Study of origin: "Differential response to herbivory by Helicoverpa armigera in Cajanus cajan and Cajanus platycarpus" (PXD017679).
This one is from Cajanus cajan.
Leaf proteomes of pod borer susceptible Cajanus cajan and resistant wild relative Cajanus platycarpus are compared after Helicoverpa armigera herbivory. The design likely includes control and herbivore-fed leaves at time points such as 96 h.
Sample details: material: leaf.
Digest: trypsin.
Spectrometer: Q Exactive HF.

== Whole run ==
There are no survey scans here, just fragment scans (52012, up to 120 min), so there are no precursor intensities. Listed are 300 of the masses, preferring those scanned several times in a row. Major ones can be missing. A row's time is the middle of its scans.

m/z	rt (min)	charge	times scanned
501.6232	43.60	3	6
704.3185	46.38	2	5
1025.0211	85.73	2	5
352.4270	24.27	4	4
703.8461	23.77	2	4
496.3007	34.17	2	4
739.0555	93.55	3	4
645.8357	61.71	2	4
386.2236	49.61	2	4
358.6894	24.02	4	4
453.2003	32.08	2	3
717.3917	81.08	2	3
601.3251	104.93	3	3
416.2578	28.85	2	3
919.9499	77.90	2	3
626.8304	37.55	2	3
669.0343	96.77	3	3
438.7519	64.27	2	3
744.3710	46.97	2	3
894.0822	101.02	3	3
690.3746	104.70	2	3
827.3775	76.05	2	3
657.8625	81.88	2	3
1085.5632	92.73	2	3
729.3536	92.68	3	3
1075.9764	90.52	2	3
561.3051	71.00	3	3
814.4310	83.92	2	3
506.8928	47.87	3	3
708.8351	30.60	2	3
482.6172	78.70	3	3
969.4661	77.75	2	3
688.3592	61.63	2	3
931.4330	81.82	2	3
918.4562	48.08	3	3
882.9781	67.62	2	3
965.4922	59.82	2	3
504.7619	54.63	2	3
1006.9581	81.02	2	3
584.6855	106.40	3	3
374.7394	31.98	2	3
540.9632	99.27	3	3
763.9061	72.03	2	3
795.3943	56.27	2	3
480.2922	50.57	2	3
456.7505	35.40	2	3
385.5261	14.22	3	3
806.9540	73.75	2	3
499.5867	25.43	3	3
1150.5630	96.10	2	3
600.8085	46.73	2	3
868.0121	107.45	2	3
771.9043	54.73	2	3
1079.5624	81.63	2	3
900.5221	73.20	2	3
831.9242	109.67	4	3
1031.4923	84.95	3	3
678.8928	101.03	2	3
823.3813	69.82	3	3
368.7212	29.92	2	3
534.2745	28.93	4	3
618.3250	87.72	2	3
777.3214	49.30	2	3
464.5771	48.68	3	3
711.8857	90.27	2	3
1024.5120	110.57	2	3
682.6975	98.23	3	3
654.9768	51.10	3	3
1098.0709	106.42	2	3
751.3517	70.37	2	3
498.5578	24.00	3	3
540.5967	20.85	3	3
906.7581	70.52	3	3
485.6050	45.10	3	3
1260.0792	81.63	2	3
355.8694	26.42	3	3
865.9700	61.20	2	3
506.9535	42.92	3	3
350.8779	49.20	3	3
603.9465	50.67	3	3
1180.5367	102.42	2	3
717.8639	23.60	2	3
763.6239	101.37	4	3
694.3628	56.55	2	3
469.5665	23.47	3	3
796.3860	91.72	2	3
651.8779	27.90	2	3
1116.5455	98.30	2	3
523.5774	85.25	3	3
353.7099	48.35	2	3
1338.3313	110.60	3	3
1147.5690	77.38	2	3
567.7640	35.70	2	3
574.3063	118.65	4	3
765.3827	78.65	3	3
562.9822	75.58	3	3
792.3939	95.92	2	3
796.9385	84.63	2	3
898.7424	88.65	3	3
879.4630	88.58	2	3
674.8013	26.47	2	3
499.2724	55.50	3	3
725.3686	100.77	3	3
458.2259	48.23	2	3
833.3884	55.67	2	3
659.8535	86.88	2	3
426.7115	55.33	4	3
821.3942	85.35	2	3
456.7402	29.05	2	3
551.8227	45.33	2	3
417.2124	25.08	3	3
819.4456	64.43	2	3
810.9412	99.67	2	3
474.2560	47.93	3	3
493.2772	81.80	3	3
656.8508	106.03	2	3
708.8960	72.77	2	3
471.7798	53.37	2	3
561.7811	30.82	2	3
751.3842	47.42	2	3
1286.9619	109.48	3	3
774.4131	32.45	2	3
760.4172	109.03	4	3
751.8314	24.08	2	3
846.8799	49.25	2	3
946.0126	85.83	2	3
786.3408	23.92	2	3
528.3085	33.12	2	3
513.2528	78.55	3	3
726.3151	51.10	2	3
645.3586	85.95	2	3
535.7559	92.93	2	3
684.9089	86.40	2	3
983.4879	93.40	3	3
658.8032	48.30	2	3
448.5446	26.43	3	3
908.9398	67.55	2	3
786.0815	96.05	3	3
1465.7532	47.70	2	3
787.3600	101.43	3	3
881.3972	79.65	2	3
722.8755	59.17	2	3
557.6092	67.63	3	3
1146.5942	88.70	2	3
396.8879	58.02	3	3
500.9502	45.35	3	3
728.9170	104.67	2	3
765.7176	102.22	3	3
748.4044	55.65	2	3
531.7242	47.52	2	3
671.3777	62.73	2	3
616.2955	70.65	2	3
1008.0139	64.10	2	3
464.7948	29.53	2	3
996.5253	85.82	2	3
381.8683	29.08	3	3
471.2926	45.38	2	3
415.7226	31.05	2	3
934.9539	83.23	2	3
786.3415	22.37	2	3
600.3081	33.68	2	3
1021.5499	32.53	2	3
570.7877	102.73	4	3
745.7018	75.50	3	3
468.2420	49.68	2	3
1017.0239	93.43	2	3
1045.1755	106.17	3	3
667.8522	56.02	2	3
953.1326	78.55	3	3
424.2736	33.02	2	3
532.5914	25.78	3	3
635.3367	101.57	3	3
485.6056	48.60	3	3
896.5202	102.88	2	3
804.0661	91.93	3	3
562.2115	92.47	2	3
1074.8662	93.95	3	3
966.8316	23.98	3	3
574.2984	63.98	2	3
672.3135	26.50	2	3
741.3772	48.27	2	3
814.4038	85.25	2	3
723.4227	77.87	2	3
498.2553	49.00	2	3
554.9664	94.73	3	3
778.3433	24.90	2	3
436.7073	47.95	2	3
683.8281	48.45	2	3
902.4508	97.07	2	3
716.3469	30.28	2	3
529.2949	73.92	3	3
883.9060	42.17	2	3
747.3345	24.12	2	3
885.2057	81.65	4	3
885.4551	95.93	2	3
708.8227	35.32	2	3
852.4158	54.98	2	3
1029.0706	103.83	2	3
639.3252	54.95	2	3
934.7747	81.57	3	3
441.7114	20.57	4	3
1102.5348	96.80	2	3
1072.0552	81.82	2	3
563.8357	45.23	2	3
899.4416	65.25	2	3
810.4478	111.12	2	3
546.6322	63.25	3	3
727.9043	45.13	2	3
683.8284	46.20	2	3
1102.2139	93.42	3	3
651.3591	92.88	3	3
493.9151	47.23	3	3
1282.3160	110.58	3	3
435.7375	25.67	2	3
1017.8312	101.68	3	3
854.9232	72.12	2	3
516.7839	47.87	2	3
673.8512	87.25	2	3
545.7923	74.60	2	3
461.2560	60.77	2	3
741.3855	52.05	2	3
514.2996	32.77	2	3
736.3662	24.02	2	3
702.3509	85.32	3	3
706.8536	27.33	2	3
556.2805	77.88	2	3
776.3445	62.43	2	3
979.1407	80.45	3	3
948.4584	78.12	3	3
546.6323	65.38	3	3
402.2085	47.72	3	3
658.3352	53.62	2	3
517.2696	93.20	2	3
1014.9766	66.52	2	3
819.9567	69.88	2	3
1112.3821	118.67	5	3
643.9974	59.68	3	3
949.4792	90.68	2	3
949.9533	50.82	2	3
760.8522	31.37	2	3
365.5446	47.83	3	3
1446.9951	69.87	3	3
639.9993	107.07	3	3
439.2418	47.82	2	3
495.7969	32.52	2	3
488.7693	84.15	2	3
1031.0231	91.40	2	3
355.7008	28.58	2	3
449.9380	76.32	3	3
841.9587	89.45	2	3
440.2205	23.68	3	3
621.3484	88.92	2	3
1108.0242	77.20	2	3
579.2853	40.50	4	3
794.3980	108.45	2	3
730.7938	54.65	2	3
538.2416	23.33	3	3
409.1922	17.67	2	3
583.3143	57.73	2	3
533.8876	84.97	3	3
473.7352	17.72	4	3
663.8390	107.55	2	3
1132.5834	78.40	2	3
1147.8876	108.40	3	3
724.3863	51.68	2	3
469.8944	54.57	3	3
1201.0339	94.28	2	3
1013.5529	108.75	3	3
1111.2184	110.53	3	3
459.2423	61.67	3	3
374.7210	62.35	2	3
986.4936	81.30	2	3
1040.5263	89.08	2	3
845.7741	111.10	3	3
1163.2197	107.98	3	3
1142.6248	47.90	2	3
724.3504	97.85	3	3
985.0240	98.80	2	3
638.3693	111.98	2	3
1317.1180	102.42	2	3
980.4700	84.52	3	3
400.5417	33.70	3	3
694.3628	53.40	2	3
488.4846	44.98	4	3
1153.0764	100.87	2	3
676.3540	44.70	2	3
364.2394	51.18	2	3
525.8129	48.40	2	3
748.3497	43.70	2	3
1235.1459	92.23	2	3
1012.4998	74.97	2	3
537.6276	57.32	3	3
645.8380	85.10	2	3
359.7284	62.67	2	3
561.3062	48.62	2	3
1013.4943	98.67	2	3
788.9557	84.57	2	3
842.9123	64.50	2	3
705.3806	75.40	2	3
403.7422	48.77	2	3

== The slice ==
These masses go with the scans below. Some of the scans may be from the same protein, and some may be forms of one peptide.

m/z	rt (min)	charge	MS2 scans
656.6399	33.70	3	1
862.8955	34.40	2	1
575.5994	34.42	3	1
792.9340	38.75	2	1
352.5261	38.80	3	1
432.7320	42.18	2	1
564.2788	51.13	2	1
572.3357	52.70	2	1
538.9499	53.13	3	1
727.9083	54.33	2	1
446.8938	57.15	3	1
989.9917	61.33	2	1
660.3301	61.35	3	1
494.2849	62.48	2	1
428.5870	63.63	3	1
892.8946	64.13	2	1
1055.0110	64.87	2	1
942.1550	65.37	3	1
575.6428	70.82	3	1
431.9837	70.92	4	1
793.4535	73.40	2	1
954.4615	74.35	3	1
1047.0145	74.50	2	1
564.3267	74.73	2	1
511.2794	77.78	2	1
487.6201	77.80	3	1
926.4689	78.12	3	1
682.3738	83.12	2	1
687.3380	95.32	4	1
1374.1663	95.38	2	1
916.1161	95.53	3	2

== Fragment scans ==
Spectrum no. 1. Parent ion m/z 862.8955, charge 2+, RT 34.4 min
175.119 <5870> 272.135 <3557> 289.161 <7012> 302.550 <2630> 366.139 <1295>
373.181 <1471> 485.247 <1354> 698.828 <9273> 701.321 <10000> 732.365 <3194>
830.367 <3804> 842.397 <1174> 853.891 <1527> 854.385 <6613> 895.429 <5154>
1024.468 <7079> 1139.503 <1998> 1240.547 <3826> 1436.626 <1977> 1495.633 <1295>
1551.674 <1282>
Peptide call: VNDRTDEYGGSLENR (0.99)
Protein: 12-oxophytodienoate reductase 2 (KK1_025475, A0A151SD44)
Peak labels:
175.119 → y1
272.135 → y2-NH3
289.161 → y2
373.181 → int(DRT)
485.247 → b4
698.828 → y12++
701.321 → b6
732.365 → y7
830.367 → b7
853.891 → precursor-H2O++
854.385 → precursor-NH3++
895.429 → y8
1024.468 → y9
1139.503 → y10
1240.547 → y11
1436.626 → b13

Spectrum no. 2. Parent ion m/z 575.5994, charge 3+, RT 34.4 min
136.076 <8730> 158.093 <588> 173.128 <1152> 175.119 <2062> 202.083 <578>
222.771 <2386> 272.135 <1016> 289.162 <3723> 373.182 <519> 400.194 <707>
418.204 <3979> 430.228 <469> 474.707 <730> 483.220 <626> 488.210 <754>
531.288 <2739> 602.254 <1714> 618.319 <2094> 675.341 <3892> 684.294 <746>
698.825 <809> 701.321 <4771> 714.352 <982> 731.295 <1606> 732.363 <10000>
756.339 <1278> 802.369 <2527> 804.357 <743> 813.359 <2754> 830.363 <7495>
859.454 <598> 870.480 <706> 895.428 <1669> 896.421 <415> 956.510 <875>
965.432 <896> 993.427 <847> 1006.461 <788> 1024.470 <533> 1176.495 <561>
The same neutral mass as scan 1, in a different charge state and at about the same time. Recurring here: that scan's b6, b7, y1, y2, y7, y8, y9 and y12++.
Peptide call: VNDRTDEYGGSLENR (0.99)
Protein: 12-oxophytodienoate reductase 2 (KK1_025475, A0A151SD44)
Peak labels:
136.076 → imm(Y)
158.093 → y1-NH3
175.119 → y1
202.083 → int(GGS)
272.135 → y2-NH3
289.162 → y2
373.182 → int(DRT)
400.194 → y3-H2O
418.204 → y3
488.210 → b8-H2O++
531.288 → y4
618.319 → y5
675.341 → y6
684.294 → b6-NH3
698.825 → y12++
701.321 → b6
714.352 → y7-H2O
732.363 → y7
756.339 → y13++
802.369 → a7
804.357 → y14-H2O++
813.359 → y14++
830.363 → b7
895.428 → y8
965.432 → a8
993.427 → b8
1006.461 → y9-H2O
1024.470 → y9
1176.495 → b11-H2O

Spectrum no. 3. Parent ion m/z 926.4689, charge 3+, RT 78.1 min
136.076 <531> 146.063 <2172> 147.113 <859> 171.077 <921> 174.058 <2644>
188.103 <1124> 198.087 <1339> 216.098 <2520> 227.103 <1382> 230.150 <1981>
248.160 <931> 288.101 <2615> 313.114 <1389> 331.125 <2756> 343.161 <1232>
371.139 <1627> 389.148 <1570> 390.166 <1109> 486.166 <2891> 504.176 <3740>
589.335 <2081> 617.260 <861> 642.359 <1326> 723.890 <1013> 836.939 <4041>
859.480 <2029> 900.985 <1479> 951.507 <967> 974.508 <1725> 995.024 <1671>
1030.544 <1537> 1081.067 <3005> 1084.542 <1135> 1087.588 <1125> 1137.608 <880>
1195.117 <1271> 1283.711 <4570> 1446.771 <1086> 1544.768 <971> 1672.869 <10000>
Peptide call: [Acetyl]-MNTDITASTKPEYPVIDRNPPFTK (0.99)
Protein: NADH-ubiquinone oxidoreductase 21kDa subunit N-terminal domain-containing protein (KK1_017204, A0A151T6J4)
Peak labels:
136.076 → imm(Y)
146.063 → a1
147.113 → y1
174.058 → b1
188.103 → int(NT-CO)
198.087 → int(NT-H2O)
216.098 → int(NT)
227.103 → int(PE)
230.150 → y2-H2O
248.160 → y2
288.101 → b2
313.114 → int(NTD-H2O)
331.125 → int(NTD)
371.139 → b3-H2O
389.148 → b3
390.166 → int(PEY)
486.166 → b4-H2O
504.176 → b4
589.335 → y5
617.260 → b5
642.359 → y11++
723.890 → y12++
836.939 → y14++
859.480 → y7
900.985 → y15++
951.507 → y16++
974.508 → y8
995.024 → y17++
1030.544 → y18++
1081.067 → y19++
1087.588 → y9
1137.608 → y20++
1195.117 → y21++
1283.711 → y11
1446.771 → y12
1672.869 → y14

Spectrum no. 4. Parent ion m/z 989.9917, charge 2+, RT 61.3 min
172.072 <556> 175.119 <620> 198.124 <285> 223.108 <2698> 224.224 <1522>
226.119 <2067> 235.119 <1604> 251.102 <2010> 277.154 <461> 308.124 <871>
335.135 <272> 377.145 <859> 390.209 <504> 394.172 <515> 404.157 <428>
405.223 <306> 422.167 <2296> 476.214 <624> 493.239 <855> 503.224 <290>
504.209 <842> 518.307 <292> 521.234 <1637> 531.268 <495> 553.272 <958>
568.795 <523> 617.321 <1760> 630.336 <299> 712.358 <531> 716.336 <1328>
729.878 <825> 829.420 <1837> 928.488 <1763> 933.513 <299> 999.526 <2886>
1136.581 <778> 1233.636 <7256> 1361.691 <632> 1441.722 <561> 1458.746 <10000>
Peptide call: SYGNVPQPHAVLYYSQR (0.99)
Protein: 12-oxophytodienoate reductase 2 (KK1_025475, A0A151SD44)
Peak labels:
172.072 → int(GN)
175.119 → y1
198.124 → int(PQ-CO)
223.108 → a2
226.119 → int(PQ)
235.119 → int(PH)
251.102 → b2
277.154 → int(LY)
308.124 → b3
335.135 → int(YGN)
390.209 → y3
394.172 → a4
404.157 → b4-H2O
405.223 → int(PHAV)
422.167 → b4
493.239 → a5
503.224 → b5-H2O
504.209 → b5-NH3
518.307 → int(PHAVL)
521.234 → b5
531.268 → int(PQPHA)
553.272 → y4
568.795 → y9++
617.321 → y10++
630.336 → int(PQPHAV)
716.336 → y5
729.878 → y12++
829.420 → y6
928.488 → y7
999.526 → y8
1136.581 → y9
1233.636 → y10
1361.691 → y11
1441.722 → y12-NH3
1458.746 → y12

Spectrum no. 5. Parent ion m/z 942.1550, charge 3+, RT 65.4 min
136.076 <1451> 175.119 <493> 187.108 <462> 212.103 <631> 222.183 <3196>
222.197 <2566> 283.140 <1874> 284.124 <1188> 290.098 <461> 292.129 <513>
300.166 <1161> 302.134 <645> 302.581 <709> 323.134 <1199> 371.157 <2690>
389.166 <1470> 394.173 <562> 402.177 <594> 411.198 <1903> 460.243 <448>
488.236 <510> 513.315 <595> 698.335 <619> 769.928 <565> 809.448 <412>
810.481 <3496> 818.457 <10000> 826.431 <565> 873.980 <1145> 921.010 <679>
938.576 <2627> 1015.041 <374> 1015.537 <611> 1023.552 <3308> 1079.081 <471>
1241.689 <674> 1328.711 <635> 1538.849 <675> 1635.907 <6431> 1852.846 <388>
Peptide call: VSDSVYQPNAQPPISSTDKPLSPQIR (0.99)
Protein: 12-oxophytodienoate reductase 2 (KK1_025475, A0A151SD44)
Peak labels:
136.076 → imm(Y)
175.119 → y1
187.108 → b2
212.103 → int(PN)
283.140 → int(PNA)
284.124 → b3-H2O
290.098 → int(SDS)
292.129 → int(YQ)
302.134 → b3
371.157 → b4-H2O
389.166 → b4
411.198 → int(QPNA)
460.243 → a5
488.236 → b5
513.315 → y4
769.928 → y14++
809.448 → y15-H2O++
810.481 → y7
818.457 → y15++
873.980 → y16-NH3++
938.576 → y8
1015.041 → y19-NH3++
1015.537 → y19-NH3++ isotope
1023.552 → y19++
1079.081 → y20-NH3++
1241.689 → y11
1328.711 → y12
1538.849 → y14
1635.907 → y15

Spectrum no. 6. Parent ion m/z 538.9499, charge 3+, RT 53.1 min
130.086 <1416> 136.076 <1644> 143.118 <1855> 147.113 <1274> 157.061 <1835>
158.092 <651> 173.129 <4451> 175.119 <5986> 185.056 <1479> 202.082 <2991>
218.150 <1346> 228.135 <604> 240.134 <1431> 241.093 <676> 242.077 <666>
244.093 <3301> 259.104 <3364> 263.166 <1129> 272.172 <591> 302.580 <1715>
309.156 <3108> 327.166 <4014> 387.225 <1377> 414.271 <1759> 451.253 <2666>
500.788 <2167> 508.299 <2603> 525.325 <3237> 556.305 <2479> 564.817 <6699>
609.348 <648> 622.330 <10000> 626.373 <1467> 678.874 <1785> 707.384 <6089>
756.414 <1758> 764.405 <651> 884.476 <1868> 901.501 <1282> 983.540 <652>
Peptide call: SNGIDQVQFTPPRR (0.99)
Protein: 12-oxophytodienoate reductase 2 (KK1_025475, A0A151SD44)
Peak labels:
158.092 → y1-NH3
175.119 → y1
185.056 → b2-NH3
202.082 → b2
228.135 → int(QV)
241.093 → b3-H2O
242.077 → b3-NH3
244.093 → int(DQ)
259.104 → b3
263.166 → y4++
387.225 → y6++
451.253 → y7++
500.788 → y8++
508.299 → y4-NH3
525.325 → y4
556.305 → y9-NH3++
564.817 → y9++
609.348 → y5-NH3
622.330 → y10++
626.373 → y5
678.874 → y11++
707.384 → y12++
756.414 → y6-NH3
764.405 → y13++
884.476 → y7-NH3
901.501 → y7
983.540 → y8-NH3

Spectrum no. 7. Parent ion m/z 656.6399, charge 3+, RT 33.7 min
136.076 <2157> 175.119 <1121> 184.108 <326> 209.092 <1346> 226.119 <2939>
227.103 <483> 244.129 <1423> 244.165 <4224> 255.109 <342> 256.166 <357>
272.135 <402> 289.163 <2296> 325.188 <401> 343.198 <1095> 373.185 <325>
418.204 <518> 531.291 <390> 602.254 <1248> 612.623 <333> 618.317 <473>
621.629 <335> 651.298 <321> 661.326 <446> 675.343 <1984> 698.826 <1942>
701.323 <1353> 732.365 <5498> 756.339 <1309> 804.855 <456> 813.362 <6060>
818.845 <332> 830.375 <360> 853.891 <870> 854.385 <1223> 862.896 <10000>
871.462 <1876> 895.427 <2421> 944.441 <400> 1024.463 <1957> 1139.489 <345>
Compared with scan 1, this peptide measures about 243.12 Da heavier. Shared peaks include that scan's y1, y2, y7, y8, y9, y10 and y12++. Shifted by that mass: scan 1's b6 to 944.441 (b8 here).
Peptide call: DKVNDRTDEYGGSLENR (0.99)
Protein: 12-oxophytodienoate reductase 2 (KK1_025475, A0A151SD44)
Peak labels:
136.076 → imm(Y)
175.119 → y1
226.119 → b2-H2O
227.103 → b2-NH3
244.129 → b2
272.135 → y2-NH3
289.163 → y2
325.188 → b3-H2O
343.198 → b3
373.185 → int(DRT)
418.204 → y3
531.291 → y4
618.317 → y5
675.343 → y6
698.826 → y12++
732.365 → y7
756.339 → y13++
804.855 → y14-NH3++
813.362 → y14++
853.891 → y15-H2O++
854.385 → y15-NH3++
862.896 → y15++
895.427 → y8
944.441 → b8
1024.463 → y9
1139.489 → y10

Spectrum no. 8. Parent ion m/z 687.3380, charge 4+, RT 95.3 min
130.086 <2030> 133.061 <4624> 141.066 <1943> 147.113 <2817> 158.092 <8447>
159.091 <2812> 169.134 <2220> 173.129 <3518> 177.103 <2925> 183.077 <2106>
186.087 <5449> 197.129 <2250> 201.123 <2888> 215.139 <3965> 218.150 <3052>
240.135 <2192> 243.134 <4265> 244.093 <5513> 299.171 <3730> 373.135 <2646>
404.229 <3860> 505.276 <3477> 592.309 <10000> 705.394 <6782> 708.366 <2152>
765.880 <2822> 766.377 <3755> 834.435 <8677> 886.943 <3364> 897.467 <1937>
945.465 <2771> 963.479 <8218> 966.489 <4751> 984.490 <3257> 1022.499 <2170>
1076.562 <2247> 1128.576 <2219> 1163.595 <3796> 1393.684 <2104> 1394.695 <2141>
Peptide call: NAIEAGFDGVEIHGAHGYLLEQFMK (0.90)
Protein: 12-oxophytodienoate reductase 2 (KK1_025475, A0A151SD44)
Peak labels:
130.086 → y1-NH3
147.113 → y1
158.092 → a2
186.087 → b2
299.171 → b3
765.880 → y13++
766.377 → y13++ isotope
886.943 → y15++
1022.499 → y18++
1128.576 → y9
1393.684 → y12
1394.695 → y12 isotope

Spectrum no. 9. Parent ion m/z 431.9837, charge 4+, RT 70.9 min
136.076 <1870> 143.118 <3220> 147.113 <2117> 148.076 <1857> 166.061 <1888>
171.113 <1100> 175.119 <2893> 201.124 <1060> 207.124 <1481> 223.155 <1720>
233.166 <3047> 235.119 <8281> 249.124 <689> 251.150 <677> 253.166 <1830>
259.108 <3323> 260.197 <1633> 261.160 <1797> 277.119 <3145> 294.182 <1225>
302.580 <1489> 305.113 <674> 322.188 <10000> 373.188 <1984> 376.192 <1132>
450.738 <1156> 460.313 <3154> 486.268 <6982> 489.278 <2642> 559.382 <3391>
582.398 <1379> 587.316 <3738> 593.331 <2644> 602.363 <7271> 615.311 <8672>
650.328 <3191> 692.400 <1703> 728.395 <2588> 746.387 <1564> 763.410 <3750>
Peptide call: LRTDEIPHIVNDFR (0.99)
Protein: 12-oxophytodienoate reductase 2 (KK1_025475, A0A151SD44)
Peak labels:
175.119 → y1
207.124 → int(PH-CO)
223.155 → int(HI-CO)
235.119 → int(PH)
251.150 → int(HI)
253.166 → b2-NH3
322.188 → y2
450.738 → y7++
486.268 → b4
587.316 → a5
615.311 → b5
650.328 → y5
728.395 → b6
746.387 → y6-NH3
763.410 → y6

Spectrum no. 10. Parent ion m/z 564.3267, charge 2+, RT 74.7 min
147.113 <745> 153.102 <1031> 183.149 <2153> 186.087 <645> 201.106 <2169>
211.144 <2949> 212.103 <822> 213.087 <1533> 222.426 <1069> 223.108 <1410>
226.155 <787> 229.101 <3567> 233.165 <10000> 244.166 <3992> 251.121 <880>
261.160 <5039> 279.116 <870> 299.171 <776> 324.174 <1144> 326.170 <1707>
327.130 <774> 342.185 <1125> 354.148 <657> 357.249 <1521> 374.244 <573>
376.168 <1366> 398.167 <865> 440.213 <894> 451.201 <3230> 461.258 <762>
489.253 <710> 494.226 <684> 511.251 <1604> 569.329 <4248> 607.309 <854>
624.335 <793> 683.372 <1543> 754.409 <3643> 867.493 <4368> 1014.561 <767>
Peptide call: LFLANPDLPK (0.99)
Protein: 12-oxophytodienoate reductase 2 (KK1_025475, A0A151SD44)
Peak labels:
147.113 → y1
183.149 → int(LP-CO)
186.087 → int(AN)
211.144 → int(LP)
212.103 → int(NP)
213.087 → int(PD)
226.155 → y2-H2O
233.165 → a2
244.166 → y2
261.160 → b2
299.171 → int(LAN)
326.170 → int(PDL)
327.130 → int(NPD)
357.249 → y3
374.244 → b3
398.167 → int(ANPD)
440.213 → int(NPDL)
569.329 → y5
683.372 → y6
754.409 → y7
867.493 → y8
1014.561 → y9

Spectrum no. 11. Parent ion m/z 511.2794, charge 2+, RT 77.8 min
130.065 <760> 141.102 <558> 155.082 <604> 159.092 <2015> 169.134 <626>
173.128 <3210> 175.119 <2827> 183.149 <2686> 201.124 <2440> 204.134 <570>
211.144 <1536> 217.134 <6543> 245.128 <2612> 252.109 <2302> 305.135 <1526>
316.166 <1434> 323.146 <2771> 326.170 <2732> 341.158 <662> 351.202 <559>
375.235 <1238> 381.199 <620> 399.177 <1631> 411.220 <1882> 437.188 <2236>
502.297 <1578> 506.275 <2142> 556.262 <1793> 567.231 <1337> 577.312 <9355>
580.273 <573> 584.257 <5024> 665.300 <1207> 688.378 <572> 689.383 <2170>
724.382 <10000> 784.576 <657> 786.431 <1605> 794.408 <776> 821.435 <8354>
Peptide call: VTPFAMLSR (0.99)
Protein: Molybdopterin biosynthesis protein CNX1 (KK1_010312, A0A151TVG4)
Peak labels:
173.128 → a2
175.119 → y1
201.124 → b2
217.134 → int(PF-CO)
245.128 → int(PF)
316.166 → int(PFA)
375.235 → y3
411.220 → y7++
506.275 → y4
577.312 → y5
724.382 → y6
821.435 → y7

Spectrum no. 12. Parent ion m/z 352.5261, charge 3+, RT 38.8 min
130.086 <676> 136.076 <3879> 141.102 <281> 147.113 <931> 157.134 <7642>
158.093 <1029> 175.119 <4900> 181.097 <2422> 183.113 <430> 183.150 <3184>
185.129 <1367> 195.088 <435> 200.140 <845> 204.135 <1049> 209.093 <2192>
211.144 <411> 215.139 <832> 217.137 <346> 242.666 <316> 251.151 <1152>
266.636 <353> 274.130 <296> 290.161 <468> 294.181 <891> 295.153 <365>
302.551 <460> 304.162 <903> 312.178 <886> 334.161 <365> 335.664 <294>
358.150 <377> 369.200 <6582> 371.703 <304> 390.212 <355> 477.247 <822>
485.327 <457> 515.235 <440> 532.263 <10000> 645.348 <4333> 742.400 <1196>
Peptide call: AIEPIYGHR (0.99)
Protein: P-type ATPase A domain-containing protein (KK1_006680, A0A151U3W8)
Peak labels:
136.076 → imm(Y)
157.134 → a2
158.093 → y1-NH3
175.119 → y1
183.150 → int(PI-CO)
185.129 → b2
195.088 → int(GH)
211.144 → int(PI)
266.636 → y4++
295.153 → y2-NH3
312.178 → y2
358.150 → int(YGH)
369.200 → y3
371.703 → y6++
515.235 → y4-NH3
532.263 → y4
645.348 → y5
742.400 → y6

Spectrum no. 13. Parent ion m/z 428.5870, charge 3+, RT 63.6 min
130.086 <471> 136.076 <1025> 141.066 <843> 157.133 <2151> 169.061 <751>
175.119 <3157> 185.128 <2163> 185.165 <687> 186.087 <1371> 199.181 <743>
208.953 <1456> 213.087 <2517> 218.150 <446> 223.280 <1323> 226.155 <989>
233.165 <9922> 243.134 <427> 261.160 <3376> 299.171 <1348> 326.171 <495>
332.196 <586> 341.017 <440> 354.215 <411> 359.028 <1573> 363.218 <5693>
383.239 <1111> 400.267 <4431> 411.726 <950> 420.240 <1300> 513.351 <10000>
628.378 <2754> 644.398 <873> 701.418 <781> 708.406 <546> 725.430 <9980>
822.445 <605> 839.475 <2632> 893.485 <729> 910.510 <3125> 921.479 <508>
Relative to scan 10, this peptide measures about 156.10 Da heavier. Recurring here: that scan's b2. Moved by the same mass: scan 10's y2 to 400.267 (y3 here), y3 to 513.351 (y4 here), y5 to 725.430 (y6 here), y6 to 839.475 (y7 here), y7 to 910.510 (y8 here).
Peptide call: LFLANPDLPKR (0.99)
Protein: 12-oxophytodienoate reductase 2 (KK1_025475, A0A151SD44)
Peak labels:
157.133 → int(LA-CO)
175.119 → y1
185.128 → int(LA)
186.087 → int(AN)
213.087 → int(PD)
226.155 → int(PK)
233.165 → a2
261.160 → b2
299.171 → int(LAN)
326.171 → int(PDL)
332.196 → int(FLA)
354.215 → y6-H2O++
363.218 → y6++
383.239 → y3-NH3
400.267 → y3
411.726 → y7-NH3++
420.240 → y7++
513.351 → y4
628.378 → y5
708.406 → y6-NH3
725.430 → y6
822.445 → y7-NH3
839.475 → y7
893.485 → y8-NH3
910.510 → y8

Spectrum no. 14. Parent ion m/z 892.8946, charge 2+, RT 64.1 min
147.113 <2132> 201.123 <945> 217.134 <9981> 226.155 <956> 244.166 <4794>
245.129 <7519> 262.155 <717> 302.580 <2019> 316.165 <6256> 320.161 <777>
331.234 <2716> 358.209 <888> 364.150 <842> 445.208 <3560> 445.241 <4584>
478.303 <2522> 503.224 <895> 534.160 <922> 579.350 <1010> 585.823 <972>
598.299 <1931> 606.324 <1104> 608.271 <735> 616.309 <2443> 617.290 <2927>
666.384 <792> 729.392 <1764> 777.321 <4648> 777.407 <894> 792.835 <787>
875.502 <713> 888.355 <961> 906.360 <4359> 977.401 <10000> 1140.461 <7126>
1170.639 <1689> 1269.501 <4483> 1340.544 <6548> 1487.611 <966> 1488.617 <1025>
Peptide call: LSPFAEYAEC[Carbamidomethyl]GDSNPK (0.99)
Protein: 12-oxophytodienoate reductase 2 (KK1_025475, A0A151SD44)
Peak labels:
147.113 → y1
201.123 → b2
217.134 → int(PF-CO)
226.155 → y2-H2O
244.166 → y2
245.129 → int(PF)
316.165 → int(PFA)
358.209 → y3
364.150 → int(AEY)
445.208 → int(PFAE)
445.241 → b4
608.271 → int(PFAEY)
617.290 → y6
777.321 → y7
792.835 → y14++
888.355 → y8-H2O
906.360 → y8
977.401 → y9
1140.461 → y10
1269.501 → y11
1340.544 → b12
1487.611 → y13
1488.617 → y13 isotope

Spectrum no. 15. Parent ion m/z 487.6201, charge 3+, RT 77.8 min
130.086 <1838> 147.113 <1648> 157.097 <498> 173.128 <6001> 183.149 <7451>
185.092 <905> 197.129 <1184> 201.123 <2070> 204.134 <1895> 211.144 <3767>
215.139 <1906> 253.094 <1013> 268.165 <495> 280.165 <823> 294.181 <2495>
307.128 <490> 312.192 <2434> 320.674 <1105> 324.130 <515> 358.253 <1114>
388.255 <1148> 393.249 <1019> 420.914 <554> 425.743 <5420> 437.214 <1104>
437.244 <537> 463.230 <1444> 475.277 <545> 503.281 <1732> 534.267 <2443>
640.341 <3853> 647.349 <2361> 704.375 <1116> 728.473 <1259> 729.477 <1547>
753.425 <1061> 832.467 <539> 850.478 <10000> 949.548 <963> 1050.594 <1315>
Peptide call: LSPLTVPLHDALGK (0.99)
Protein: Molybdopterin biosynthesis protein CNX1 (KK1_010312, A0A151TVG4)
Peak labels:
130.086 → y1-NH3
147.113 → y1
157.097 → int(SP-CO)
173.128 → a2
183.149 → int(PL-CO)
185.092 → int(SP)
197.129 → int(VP)
201.123 → b2
204.134 → y2
211.144 → int(PL)
215.139 → int(LT)
253.094 → int(HD)
280.165 → b3-H2O
294.181 → int(PLT-H2O)
312.192 → int(PLT)
320.674 → y6++
324.130 → int(HDA)
388.255 → y4
393.249 → b4-H2O
420.914 → y12+++
425.743 → y8++
437.214 → int(LHDA)
463.230 → int(PLHD)
475.277 → y9++
503.281 → y5
534.267 → int(PLHDA)
640.341 → y6
647.349 → int(PLHDAL)
753.425 → y7
832.467 → y8-H2O
850.478 → y8
949.548 → y9
1050.594 → y10

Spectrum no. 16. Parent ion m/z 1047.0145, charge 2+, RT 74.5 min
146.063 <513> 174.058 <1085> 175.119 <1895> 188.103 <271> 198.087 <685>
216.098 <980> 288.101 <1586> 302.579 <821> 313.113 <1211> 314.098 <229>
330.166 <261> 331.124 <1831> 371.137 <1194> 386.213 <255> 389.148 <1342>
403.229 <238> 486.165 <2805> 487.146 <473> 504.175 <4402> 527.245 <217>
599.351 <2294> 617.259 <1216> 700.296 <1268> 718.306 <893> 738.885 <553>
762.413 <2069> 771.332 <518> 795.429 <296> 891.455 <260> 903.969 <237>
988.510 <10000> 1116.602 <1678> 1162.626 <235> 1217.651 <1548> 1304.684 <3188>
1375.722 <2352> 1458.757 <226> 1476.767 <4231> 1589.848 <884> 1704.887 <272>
Against scan 3, this peptide measures about 684.37 Da lighter. Recurring here: that scan's b1, b2, b3, b4 and b5. Moved by the same mass, divided by the ion's charge: that scan's y11 to 599.351 (y5 here), y12 to 762.413 (y6 here), y14 to 988.510 (y8 here), y19++ to 738.885 (y13++ here), y20++ to 795.429 (y14++ here).
Peptide call: [Acetyl]-MNTDITASTKPEYPVIDR (0.99)
Protein: NADH-ubiquinone oxidoreductase 21kDa subunit N-terminal domain-containing protein (KK1_017204, A0A151T6J4)
Peak labels:
146.063 → a1
174.058 → b1
175.119 → y1
188.103 → int(NT-CO)
198.087 → int(NT-H2O)
216.098 → int(NT)
288.101 → b2
313.113 → int(NTD-H2O)
330.166 → int(TDI)
331.124 → int(NTD)
371.137 → b3-H2O
389.148 → b3
403.229 → y3
486.165 → b4-H2O
487.146 → b4-NH3
504.175 → b4
599.351 → y5
617.259 → b5
700.296 → b6-H2O
718.306 → b6
738.885 → y13++
762.413 → y6
771.332 → b7-H2O
795.429 → y14++
891.455 → y7
988.510 → y8
1116.602 → y9
1217.651 → y10
1304.684 → y11
1375.722 → y12
1458.757 → y13-H2O
1476.767 → y13
1589.848 → y14
1704.887 → y15

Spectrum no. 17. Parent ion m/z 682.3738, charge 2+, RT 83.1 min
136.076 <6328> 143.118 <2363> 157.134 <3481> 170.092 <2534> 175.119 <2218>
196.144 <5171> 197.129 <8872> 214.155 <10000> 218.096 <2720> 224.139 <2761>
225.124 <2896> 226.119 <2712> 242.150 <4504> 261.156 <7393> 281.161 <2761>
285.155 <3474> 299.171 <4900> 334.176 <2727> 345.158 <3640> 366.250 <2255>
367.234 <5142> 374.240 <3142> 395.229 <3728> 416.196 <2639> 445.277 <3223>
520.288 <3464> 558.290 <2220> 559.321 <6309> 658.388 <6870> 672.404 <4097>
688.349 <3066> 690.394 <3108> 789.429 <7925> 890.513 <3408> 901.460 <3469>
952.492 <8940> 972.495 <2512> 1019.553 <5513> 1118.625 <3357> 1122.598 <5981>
Peptide call: QLGLYMVNALNK (0.99)
Protein: 12-oxophytodienoate reductase 2 (KK1_025475, A0A151SD44)
Peak labels:
136.076 → imm(Y)
214.155 → a2
224.139 → b2-H2O
225.124 → b2-NH3
242.150 → b2
261.156 → y2
281.161 → b3-H2O
285.155 → int(VNA)
299.171 → b3
334.176 → int(GLY)
345.158 → int(MVN)
374.240 → y3
395.229 → b4-NH3
416.196 → int(MVNA)
445.277 → y4
558.290 → b5-NH3
559.321 → y5
658.388 → y6
688.349 → b6-H2O
789.429 → y7
901.460 → b8-H2O
952.492 → y8
972.495 → b9-H2O
1122.598 → y10

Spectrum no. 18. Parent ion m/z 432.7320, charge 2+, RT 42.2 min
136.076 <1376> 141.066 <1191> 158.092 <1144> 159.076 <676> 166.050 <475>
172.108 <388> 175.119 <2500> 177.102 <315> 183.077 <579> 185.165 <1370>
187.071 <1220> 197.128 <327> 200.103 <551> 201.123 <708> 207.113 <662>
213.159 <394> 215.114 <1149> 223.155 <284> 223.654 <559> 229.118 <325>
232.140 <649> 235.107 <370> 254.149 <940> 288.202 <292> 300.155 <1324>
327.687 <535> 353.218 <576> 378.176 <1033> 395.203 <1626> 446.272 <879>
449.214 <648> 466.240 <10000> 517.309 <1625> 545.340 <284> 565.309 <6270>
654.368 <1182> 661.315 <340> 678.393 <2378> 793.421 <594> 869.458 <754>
Peptide call: ADLVAYGR (0.99)
Protein: 12-oxophytodienoate reductase 2 (KK1_025475, A0A151SD44)
Peak labels:
136.076 → imm(Y)
158.092 → y1-NH3
159.076 → a2
175.119 → y1
185.165 → int(LV-CO)
187.071 → b2
201.123 → int(DL-CO)
207.113 → int(AY-CO)
213.159 → int(LV)
215.114 → y2-NH3
229.118 → int(DL)
232.140 → y2
235.107 → int(AY)
300.155 → b3
378.176 → y3-NH3
395.203 → y3
449.214 → y4-NH3
466.240 → y4
565.309 → y5
678.393 → y6
793.421 → y7
Apparently also in the isolation window: AQLLSQHAASIR (3+), giving b2 200.103, y2 288.202, y4 446.272, y5 517.309, y6 654.368, y8 869.458

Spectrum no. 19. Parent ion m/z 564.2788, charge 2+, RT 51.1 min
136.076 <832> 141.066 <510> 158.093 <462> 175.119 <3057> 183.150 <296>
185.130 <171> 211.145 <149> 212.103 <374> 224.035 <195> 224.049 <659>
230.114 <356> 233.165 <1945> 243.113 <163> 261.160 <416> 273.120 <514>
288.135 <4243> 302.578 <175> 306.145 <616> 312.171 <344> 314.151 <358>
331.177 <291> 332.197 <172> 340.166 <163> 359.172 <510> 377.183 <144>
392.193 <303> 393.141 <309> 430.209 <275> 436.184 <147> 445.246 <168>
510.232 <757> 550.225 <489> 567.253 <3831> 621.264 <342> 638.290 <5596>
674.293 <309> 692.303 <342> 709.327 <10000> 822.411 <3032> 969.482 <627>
Peptide call: GTFIAAGGYDR (0.99)
Protein: 12-oxophytodienoate reductase 2 (KK1_025475, A0A151SD44)
Peak labels:
136.076 → imm(Y)
141.066 → b2-H2O
158.093 → y1-NH3
175.119 → y1
185.130 → int(IA)
233.165 → int(FI-CO)
261.160 → int(FI)
273.120 → y2-NH3
288.135 → b3-H2O
306.145 → b3
332.197 → int(FIA)
393.141 → int(GGYD)
436.184 → y3-NH3
510.232 → y4
550.225 → y5-NH3
567.253 → y5
621.264 → y6-NH3
638.290 → y6
692.303 → y7-NH3
709.327 → y7
822.411 → y8
969.482 → y9

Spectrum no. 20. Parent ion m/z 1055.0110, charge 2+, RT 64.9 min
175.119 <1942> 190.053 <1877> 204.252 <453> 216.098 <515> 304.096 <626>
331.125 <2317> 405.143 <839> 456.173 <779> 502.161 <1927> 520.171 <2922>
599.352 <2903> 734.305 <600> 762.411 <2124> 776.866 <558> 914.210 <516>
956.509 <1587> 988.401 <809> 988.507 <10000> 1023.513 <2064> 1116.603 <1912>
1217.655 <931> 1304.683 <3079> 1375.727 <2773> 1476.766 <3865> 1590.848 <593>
Against scan 16, this peptide measures about 15.99 Da heavier. Shared peaks include scan 16's y5, y6, y8, y9, y10, y11, y12 and y13. Moved by the same mass: scan 16's b1 to 190.053, b2 to 304.096, b3 to 405.143, b4 to 520.171, b6 to 734.305.
Peptide call: [Acetyl]-M[Oxidation]NTDITASTKPEYPVIDR (0.99)
Protein: NADH-ubiquinone oxidoreductase 21kDa subunit N-terminal domain-containing protein (KK1_017204, A0A151T6J4)
Peak labels:
175.119 → y1
190.053 → b1
216.098 → int(NT)
304.096 → b2
331.125 → int(NTD)
405.143 → b3
456.173 → b4-CH4SO
502.161 → b4-H2O
520.171 → b4
599.352 → y5
734.305 → b6
762.411 → y6
988.507 → y8
1116.603 → y9
1217.655 → y10
1304.683 → y11
1375.727 → y12
1476.766 → y13

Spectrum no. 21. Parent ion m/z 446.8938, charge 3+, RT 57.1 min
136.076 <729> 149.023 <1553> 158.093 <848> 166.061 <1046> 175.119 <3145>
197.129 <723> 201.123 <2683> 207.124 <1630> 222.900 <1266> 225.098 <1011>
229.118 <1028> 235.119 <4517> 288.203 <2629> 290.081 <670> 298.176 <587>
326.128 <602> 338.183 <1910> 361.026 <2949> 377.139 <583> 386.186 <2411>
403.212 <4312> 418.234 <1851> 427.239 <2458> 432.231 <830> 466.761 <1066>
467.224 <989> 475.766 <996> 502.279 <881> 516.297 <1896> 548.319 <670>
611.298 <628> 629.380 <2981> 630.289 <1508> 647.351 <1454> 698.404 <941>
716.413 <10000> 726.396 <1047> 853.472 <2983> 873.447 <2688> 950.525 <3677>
Peptide call: VEC[Carbamidomethyl]PHSLLPMR (0.99)
Protein: 12-oxophytodienoate reductase 2 (KK1_025475, A0A151SD44)
Peak labels:
158.093 → y1-NH3
175.119 → y1
201.123 → a2
207.124 → int(PH-CO)
225.098 → int(HS)
229.118 → b2
235.119 → int(PH)
290.081 → int(EC[Carbamidomethyl])
338.183 → int(HSL)
386.186 → y3-NH3
403.212 → y3
418.234 → y7-H2O++
427.239 → y7++
466.761 → y8-H2O++
475.766 → y8++
516.297 → y4
548.319 → int(PHSLL)
611.298 → y10-H2O++
629.380 → y5
698.404 → y6-H2O
716.413 → y6
853.472 → y7
950.525 → y8

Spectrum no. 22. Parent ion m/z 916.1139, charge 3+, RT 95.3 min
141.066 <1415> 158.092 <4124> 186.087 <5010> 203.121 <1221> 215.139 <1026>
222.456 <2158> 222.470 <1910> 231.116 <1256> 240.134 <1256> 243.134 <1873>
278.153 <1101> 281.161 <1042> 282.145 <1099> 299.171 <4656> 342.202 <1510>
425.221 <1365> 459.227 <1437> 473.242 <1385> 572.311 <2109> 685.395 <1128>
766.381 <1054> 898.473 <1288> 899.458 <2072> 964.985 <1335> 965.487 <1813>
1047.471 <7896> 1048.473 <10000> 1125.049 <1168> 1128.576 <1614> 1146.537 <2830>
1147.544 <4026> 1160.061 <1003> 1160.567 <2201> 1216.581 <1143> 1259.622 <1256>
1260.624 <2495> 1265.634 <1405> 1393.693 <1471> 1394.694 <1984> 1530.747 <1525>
Same neutral mass as scan 8, at another charge and at about the same time. The peaks in common include that scan's b2, b3, y9 and y12.
Peptide call: NAIEAGFDGVEIHGAHGYLLEQFMK (0.90)
Protein: 12-oxophytodienoate reductase 2 (KK1_025475, A0A151SD44)
Peak labels:
158.092 → a2
186.087 → b2
278.153 → y2
281.161 → b3-H2O
282.145 → b3-NH3
299.171 → b3
342.202 → int(VEI)
425.221 → y3
964.985 → y17++
965.487 → y17++ isotope
1128.576 → y9
1160.061 → y21++
1160.567 → y21++ isotope
1216.581 → b12
1265.634 → y10
1393.693 → y12
1394.694 → y12 isotope
1530.747 → y13
Apparently also in the isolation window: MVVELIVPVAC[Carbamidomethyl]EQGMR (2+), giving b2 231.116, b4 459.227, b5 572.311, b6 685.395, y9 1047.471, y10 1146.537, y11 1259.622

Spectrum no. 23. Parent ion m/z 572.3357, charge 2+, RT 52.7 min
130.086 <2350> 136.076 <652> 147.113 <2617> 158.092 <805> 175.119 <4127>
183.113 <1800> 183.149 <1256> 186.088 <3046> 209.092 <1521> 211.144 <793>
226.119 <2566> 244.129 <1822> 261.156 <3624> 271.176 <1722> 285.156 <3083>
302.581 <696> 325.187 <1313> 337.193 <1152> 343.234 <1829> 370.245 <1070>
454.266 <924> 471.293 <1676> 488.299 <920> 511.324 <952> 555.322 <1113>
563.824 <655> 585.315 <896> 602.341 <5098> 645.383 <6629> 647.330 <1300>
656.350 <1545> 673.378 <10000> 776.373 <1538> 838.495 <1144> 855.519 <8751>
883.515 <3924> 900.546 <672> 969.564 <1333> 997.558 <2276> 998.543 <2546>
Peptide call: RFALNAPLNK (0.99)
Protein: 12-oxophytodienoate reductase 2 (KK1_025475, A0A151SD44)
Peak labels:
130.086 → y1-NH3
147.113 → y1
158.092 → int(NA-CO)
183.149 → int(PL-CO)
186.088 → int(NA)
211.144 → int(PL)
244.129 → y2-NH3
261.156 → y2
325.187 → int(PLN)
337.193 → b6++
454.266 → y4-NH3
471.293 → y4
488.299 → b4
563.824 → precursor-NH3++
585.315 → b5-NH3
602.341 → b5
645.383 → a6
656.350 → b6-NH3
673.378 → b6
855.519 → a8
883.515 → b8
969.564 → a9
997.558 → b9

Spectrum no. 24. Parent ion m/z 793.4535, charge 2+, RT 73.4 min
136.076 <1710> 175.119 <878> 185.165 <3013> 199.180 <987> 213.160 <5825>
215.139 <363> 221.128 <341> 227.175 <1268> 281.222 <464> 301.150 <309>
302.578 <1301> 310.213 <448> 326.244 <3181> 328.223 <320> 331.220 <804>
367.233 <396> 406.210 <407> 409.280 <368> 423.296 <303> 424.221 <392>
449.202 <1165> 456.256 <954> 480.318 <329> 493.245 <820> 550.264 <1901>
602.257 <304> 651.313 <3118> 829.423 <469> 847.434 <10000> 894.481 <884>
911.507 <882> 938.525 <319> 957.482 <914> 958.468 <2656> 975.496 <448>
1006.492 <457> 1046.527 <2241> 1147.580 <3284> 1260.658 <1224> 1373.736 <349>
Peptide call: VLLLTAQPVTGSC[Carbamidomethyl]VK (0.99)
Protein: 3-hexulose-6-phosphate isomerase (KK1_023208, A0A151T163)
Peak labels:
185.165 → a2
199.180 → int(LL-CO)
213.160 → b2
215.139 → int(LT)
227.175 → int(LL)
301.150 → int(TAQ)
310.213 → int(LLT-H2O)
326.244 → b3
328.223 → int(LLT)
406.210 → y3
424.221 → y8++
493.245 → y4
550.264 → y5
602.257 → int(PVTGSC[Carbamidomethyl])
651.313 → y6
829.423 → y8-H2O
847.434 → y8
957.482 → y9-H2O
958.468 → y9-NH3
975.496 → y9
1046.527 → y10
1147.580 → y11
1260.658 → y12
1373.736 → y13

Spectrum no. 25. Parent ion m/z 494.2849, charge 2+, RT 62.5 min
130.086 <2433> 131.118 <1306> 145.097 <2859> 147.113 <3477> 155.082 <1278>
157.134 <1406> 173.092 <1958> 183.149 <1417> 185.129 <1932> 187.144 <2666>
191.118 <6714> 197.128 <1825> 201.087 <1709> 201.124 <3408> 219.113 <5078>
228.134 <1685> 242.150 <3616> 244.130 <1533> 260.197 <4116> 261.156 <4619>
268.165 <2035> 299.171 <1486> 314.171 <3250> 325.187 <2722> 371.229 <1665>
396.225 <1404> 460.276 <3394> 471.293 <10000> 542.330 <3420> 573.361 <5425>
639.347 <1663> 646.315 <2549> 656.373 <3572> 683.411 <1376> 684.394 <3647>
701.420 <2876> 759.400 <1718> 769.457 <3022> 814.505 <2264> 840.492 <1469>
Relative to scan 23, this peptide measures about 156.10 Da lighter. The peaks in common include scan 23's y1, y2 and y4.
Peptide call: FALNAPLNK (0.99)
Protein: 12-oxophytodienoate reductase 2 (KK1_025475, A0A151SD44)
Peak labels:
130.086 → y1-NH3
147.113 → y1
157.134 → int(AL-CO)
185.129 → int(AL)
191.118 → a2
219.113 → b2
228.134 → int(LN)
244.130 → y2-NH3
261.156 → y2
299.171 → int(ALN)
325.187 → int(PLN)
396.225 → int(LNAP)
471.293 → y4
542.330 → y5
639.347 → y6-NH3
656.373 → y6
769.457 → y7
840.492 → y8
Apparently also in the isolation window: ATLQLAEIK (2+), giving b2 173.092, y2 260.197, y4 460.276, y5 573.361, y6 701.420, y7 814.505

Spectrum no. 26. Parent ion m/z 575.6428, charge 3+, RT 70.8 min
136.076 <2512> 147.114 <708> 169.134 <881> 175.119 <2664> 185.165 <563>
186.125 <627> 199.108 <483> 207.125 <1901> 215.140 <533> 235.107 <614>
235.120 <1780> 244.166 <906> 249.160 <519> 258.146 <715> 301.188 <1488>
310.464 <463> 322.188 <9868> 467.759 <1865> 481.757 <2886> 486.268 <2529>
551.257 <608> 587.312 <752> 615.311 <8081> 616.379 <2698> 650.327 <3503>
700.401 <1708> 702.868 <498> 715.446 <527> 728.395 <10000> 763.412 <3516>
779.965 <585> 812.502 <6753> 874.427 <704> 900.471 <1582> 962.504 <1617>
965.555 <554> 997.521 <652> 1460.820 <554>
The same neutral mass as scan 9, in a different charge state and at about the same time. Shared peaks include scan 9's b4, b5, b6, y1, y2, y5 and y6.
Peptide call: LRTDEIPHIVNDFR (0.99)
Protein: 12-oxophytodienoate reductase 2 (KK1_025475, A0A151SD44)
Peak labels:
175.119 → y1
186.125 → b3++
207.125 → int(PH-CO)
235.120 → int(PH)
322.188 → y2
481.757 → b8++
486.268 → b4
551.257 → y4
587.312 → a5
615.311 → b5
650.327 → y5
700.401 → a6
728.395 → b6
763.412 → y6
900.471 → y7
962.504 → b8
997.521 → y8

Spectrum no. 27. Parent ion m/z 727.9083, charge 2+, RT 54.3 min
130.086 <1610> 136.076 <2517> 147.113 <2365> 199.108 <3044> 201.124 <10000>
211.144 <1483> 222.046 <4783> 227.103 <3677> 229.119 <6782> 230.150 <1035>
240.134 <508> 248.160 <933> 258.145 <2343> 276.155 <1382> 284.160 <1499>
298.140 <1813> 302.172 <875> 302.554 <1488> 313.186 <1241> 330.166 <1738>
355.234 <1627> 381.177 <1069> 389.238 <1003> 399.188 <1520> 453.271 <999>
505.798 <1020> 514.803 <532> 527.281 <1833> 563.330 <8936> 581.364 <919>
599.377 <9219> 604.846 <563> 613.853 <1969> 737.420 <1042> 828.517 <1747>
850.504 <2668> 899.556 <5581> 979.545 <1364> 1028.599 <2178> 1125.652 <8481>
Peptide call: DLTPEATKPLIEK (0.99)
Protein: Molybdopterin biosynthesis protein CNX1 (KK1_010312, A0A151TVG4)
Peak labels:
130.086 → y1-NH3
147.113 → y1
199.108 → int(TP)
201.124 → a2
211.144 → int(PL)
227.103 → int(PE)
229.119 → b2
230.150 → int(TK)
258.145 → y2-H2O
276.155 → y2
298.140 → int(PEA)
302.172 → a3
330.166 → b3
355.234 → y6-H2O++
389.238 → y3
399.188 → int(TPEA)
453.271 → int(PLIE)
505.798 → y9-H2O++
514.803 → y9++
527.281 → int(PEATK)
563.330 → y10++
581.364 → y5-H2O
599.377 → y5
604.846 → y11-H2O++
613.853 → y11++
828.517 → y7
899.556 → y8
1028.599 → y9
1125.652 → y10

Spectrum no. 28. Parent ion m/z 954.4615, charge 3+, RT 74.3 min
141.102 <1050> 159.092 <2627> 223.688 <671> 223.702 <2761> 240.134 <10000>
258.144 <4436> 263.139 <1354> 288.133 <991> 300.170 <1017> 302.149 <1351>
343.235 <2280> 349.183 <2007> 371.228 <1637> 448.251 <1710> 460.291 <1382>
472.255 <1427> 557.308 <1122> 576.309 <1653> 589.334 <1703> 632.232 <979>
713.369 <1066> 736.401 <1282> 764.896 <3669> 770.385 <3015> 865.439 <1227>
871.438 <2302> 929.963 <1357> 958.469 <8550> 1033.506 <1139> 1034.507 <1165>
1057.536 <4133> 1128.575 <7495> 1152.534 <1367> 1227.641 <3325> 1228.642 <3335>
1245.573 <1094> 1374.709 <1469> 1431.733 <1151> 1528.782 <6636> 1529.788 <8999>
Peptide call: ASVIWTDNDGTGN[Deamidated]PGFVAVSTGHQVSSR isolated at M+1 (0.55); alternatively ASVIWTDNDGTGNPGFVAVSTGHQVSSR isolated at M+2 (0.30); alternatively ASVIWTDN[Deamidated]DGTGNPGFVAVSTGHQVSSR isolated at M+1 (0.05)
Either deamidation, or the instrument picked a heavier isotope.
Protein: Molybdopterin biosynthesis protein CNX1 (KK1_010312, A0A151TVG4)
Peak labels under the best match:
159.092 → imm(W)
240.134 → b3-H2O
258.144 → b3
288.133 → int(WT)
300.170 → int(IW)
302.149 → int(PGF)
343.235 → a4
349.183 → y3
371.228 → b4
448.251 → y4
472.255 → int(PGFVA)
557.308 → b5
576.309 → y5
713.369 → y6
764.896 → y15++
770.385 → y7
871.438 → y8
929.963 → y19++
958.469 → y9
1057.536 → y10
1128.575 → y11
1152.534 → y23++
1227.641 → y12
1228.642 → y12 isotope
1245.573 → y24++
1374.709 → y13
1431.733 → y14
1528.782 → y15
1529.788 → y15 isotope

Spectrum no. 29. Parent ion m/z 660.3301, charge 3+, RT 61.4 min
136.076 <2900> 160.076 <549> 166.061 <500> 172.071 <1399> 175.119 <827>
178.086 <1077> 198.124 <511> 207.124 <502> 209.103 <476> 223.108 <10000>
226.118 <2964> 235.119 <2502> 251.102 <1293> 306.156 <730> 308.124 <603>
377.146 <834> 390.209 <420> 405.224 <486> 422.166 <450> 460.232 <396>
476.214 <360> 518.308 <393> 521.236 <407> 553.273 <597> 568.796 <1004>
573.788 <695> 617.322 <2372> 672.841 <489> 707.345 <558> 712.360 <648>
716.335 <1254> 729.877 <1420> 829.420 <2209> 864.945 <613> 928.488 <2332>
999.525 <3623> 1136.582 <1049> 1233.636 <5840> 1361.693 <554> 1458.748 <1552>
The same neutral mass as scan 4, at another charge and at about the same time. The peaks in common include scan 4's y8, y9, y9++, y10, y10++, y11, y12 and y12++.
Peptide call: SYGNVPQPHAVLYYSQR (0.99)
Protein: 12-oxophytodienoate reductase 2 (KK1_025475, A0A151SD44)
Peak labels:
136.076 → imm(Y)
172.071 → int(GN)
175.119 → y1
198.124 → int(PQ-CO)
207.124 → int(PH-CO)
209.103 → int(HA)
223.108 → a2
226.118 → int(PQ)
235.119 → int(PH)
251.102 → b2
306.156 → int(PHA)
308.124 → b3
390.209 → y3
405.224 → int(PHAV)
422.166 → b4
460.232 → int(PQPH)
518.308 → int(PHAVL)
521.236 → b5
553.273 → y4
568.796 → y9++
617.322 → y10++
672.841 → y11-NH3++
716.335 → y5
729.877 → y12++
829.420 → y6
864.945 → y15++
928.488 → y7
999.525 → y8
1136.582 → y9
1233.636 → y10
1361.693 → y11
1458.748 → y12

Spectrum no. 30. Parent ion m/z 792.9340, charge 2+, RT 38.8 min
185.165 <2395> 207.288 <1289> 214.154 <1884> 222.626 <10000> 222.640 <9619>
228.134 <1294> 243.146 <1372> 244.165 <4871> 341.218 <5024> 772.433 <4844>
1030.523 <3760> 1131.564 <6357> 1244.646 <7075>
Peptide call: IVQLTEEAQSNKPK (0.90)
Protein: P-type ATPase A domain-containing protein (KK1_006680, A0A151U3W8)
Peak labels:
185.165 → a2
228.134 → int(VQ)
243.146 → int(NK)
244.165 → y2
341.218 → b3
772.433 → y7
1030.523 → y9
1131.564 → y10
1244.646 → y11

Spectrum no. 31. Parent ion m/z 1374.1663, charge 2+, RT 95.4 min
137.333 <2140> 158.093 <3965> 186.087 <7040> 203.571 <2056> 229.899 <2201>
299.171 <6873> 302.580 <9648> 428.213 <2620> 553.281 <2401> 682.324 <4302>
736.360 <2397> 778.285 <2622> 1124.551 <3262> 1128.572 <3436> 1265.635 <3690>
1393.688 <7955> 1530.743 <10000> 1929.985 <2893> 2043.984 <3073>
Peptide call: NAIEAGFDGVEIHGAHGYLLEQFMK isolated at M+1 (0.90)
Protein: 12-oxophytodienoate reductase 2 (KK1_025475, A0A151SD44)
Peak labels:
158.093 → a2
186.087 → b2
299.171 → b3
428.213 → b4
553.281 → y4
682.324 → y5
1124.551 → y20++
1128.572 → y9
1265.635 → y10
1393.688 → y12
1530.743 → y13
2043.984 → y18

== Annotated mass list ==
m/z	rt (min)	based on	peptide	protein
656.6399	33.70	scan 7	DKVNDRTDEYGGSLENR	12-oxophytodienoate reductase 2 (A0A151SD44)
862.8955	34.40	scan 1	VNDRTDEYGGSLENR	12-oxophytodienoate reductase 2 (A0A151SD44)
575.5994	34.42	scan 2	VNDRTDEYGGSLENR	12-oxophytodienoate reductase 2 (A0A151SD44)
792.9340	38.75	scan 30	IVQLTEEAQSNKPK	P-type ATPase A domain-containing protein (A0A151U3W8)
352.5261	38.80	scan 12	AIEPIYGHR	P-type ATPase A domain-containing protein (A0A151U3W8)
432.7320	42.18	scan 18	ADLVAYGR	12-oxophytodienoate reductase 2 (A0A151SD44)
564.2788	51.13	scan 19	GTFIAAGGYDR	12-oxophytodienoate reductase 2 (A0A151SD44)
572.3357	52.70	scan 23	RFALNAPLNK	12-oxophytodienoate reductase 2 (A0A151SD44)
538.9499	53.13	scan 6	SNGIDQVQFTPPRR	12-oxophytodienoate reductase 2 (A0A151SD44)
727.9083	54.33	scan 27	DLTPEATKPLIEK	Molybdopterin biosynthesis protein CNX1 (A0A151TVG4)
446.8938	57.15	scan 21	VEC[Carbamidomethyl]PHSLLPMR	12-oxophytodienoate reductase 2 (A0A151SD44)
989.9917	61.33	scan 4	SYGNVPQPHAVLYYSQR	12-oxophytodienoate reductase 2 (A0A151SD44)
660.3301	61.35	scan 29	SYGNVPQPHAVLYYSQR	12-oxophytodienoate reductase 2 (A0A151SD44)
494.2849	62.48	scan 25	FALNAPLNK	12-oxophytodienoate reductase 2 (A0A151SD44)
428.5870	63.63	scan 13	LFLANPDLPKR	12-oxophytodienoate reductase 2 (A0A151SD44)
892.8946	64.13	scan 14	LSPFAEYAEC[Carbamidomethyl]GDSNPK	12-oxophytodienoate reductase 2 (A0A151SD44)
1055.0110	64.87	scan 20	[Acetyl]-M[Oxidation]NTDITASTKPEYPVIDR	NADH-ubiquinone oxidoreductase 21kDa subunit N-terminal domain-containing protein (A0A151T6J4)
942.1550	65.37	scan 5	VSDSVYQPNAQPPISSTDKPLSPQIR	12-oxophytodienoate reductase 2 (A0A151SD44)
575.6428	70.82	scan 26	LRTDEIPHIVNDFR	12-oxophytodienoate reductase 2 (A0A151SD44)
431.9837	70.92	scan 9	LRTDEIPHIVNDFR	12-oxophytodienoate reductase 2 (A0A151SD44)
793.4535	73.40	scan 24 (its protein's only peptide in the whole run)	VLLLTAQPVTGSC[Carbamidomethyl]VK	3-hexulose-6-phosphate isomerase (A0A151T163) (rests on one peptide)
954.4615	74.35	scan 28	ASVIWTDNDGTGN[Deamidated]PGFVAVSTGHQVSSR isolated at M+1 (uncertain)	Molybdopterin biosynthesis protein CNX1 (A0A151TVG4)
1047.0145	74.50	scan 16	[Acetyl]-MNTDITASTKPEYPVIDR	NADH-ubiquinone oxidoreductase 21kDa subunit N-terminal domain-containing protein (A0A151T6J4)
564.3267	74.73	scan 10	LFLANPDLPK	12-oxophytodienoate reductase 2 (A0A151SD44)
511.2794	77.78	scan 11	VTPFAMLSR	Molybdopterin biosynthesis protein CNX1 (A0A151TVG4)
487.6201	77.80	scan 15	LSPLTVPLHDALGK	Molybdopterin biosynthesis protein CNX1 (A0A151TVG4)
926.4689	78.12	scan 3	[Acetyl]-MNTDITASTKPEYPVIDRNPPFTK	NADH-ubiquinone oxidoreductase 21kDa subunit N-terminal domain-containing protein (A0A151T6J4)
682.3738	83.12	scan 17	QLGLYMVNALNK	12-oxophytodienoate reductase 2 (A0A151SD44)
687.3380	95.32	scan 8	NAIEAGFDGVEIHGAHGYLLEQFMK	12-oxophytodienoate reductase 2 (A0A151SD44)
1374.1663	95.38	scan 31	NAIEAGFDGVEIHGAHGYLLEQFMK isolated at M+1	12-oxophytodienoate reductase 2 (A0A151SD44)
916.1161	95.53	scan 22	NAIEAGFDGVEIHGAHGYLLEQFMK	12-oxophytodienoate reductase 2 (A0A151SD44)

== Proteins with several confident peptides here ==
- Scans 1, 2, 4, 5, 6, 7, 8, 9, 10, 13, 14, 17, 18, 19, 21, 22, 23, 25, 26, 29 and 31: 16 peptides of 12-oxophytodienoate reductase 2 (KK1_025475, A0A151SD44). These scans cover residues 20-36, 96-149, 154-195, 219-246, 266-276, 281-291 and 303-330 of its 352 residues.
- Scans 3, 16 and 20: 2 peptides of NADH-ubiquinone oxidoreductase 21kDa subunit N-terminal domain-containing protein (KK1_017204, A0A151T6J4). These scans cover residues 1-24 of its 101 residues.
- Scans 11, 15, 27 and 28: 4 peptides of Molybdopterin biosynthesis protein CNX1 (KK1_010312, A0A151TVG4). These scans cover residues 18-31, 312-339, 490-502 and 518-526 of its 619 residues.
- Scans 12 and 30: 2 peptides of P-type ATPase A domain-containing protein (KK1_006680, A0A151U3W8). These scans cover residues 326-339 and 452-460 of its 811 residues.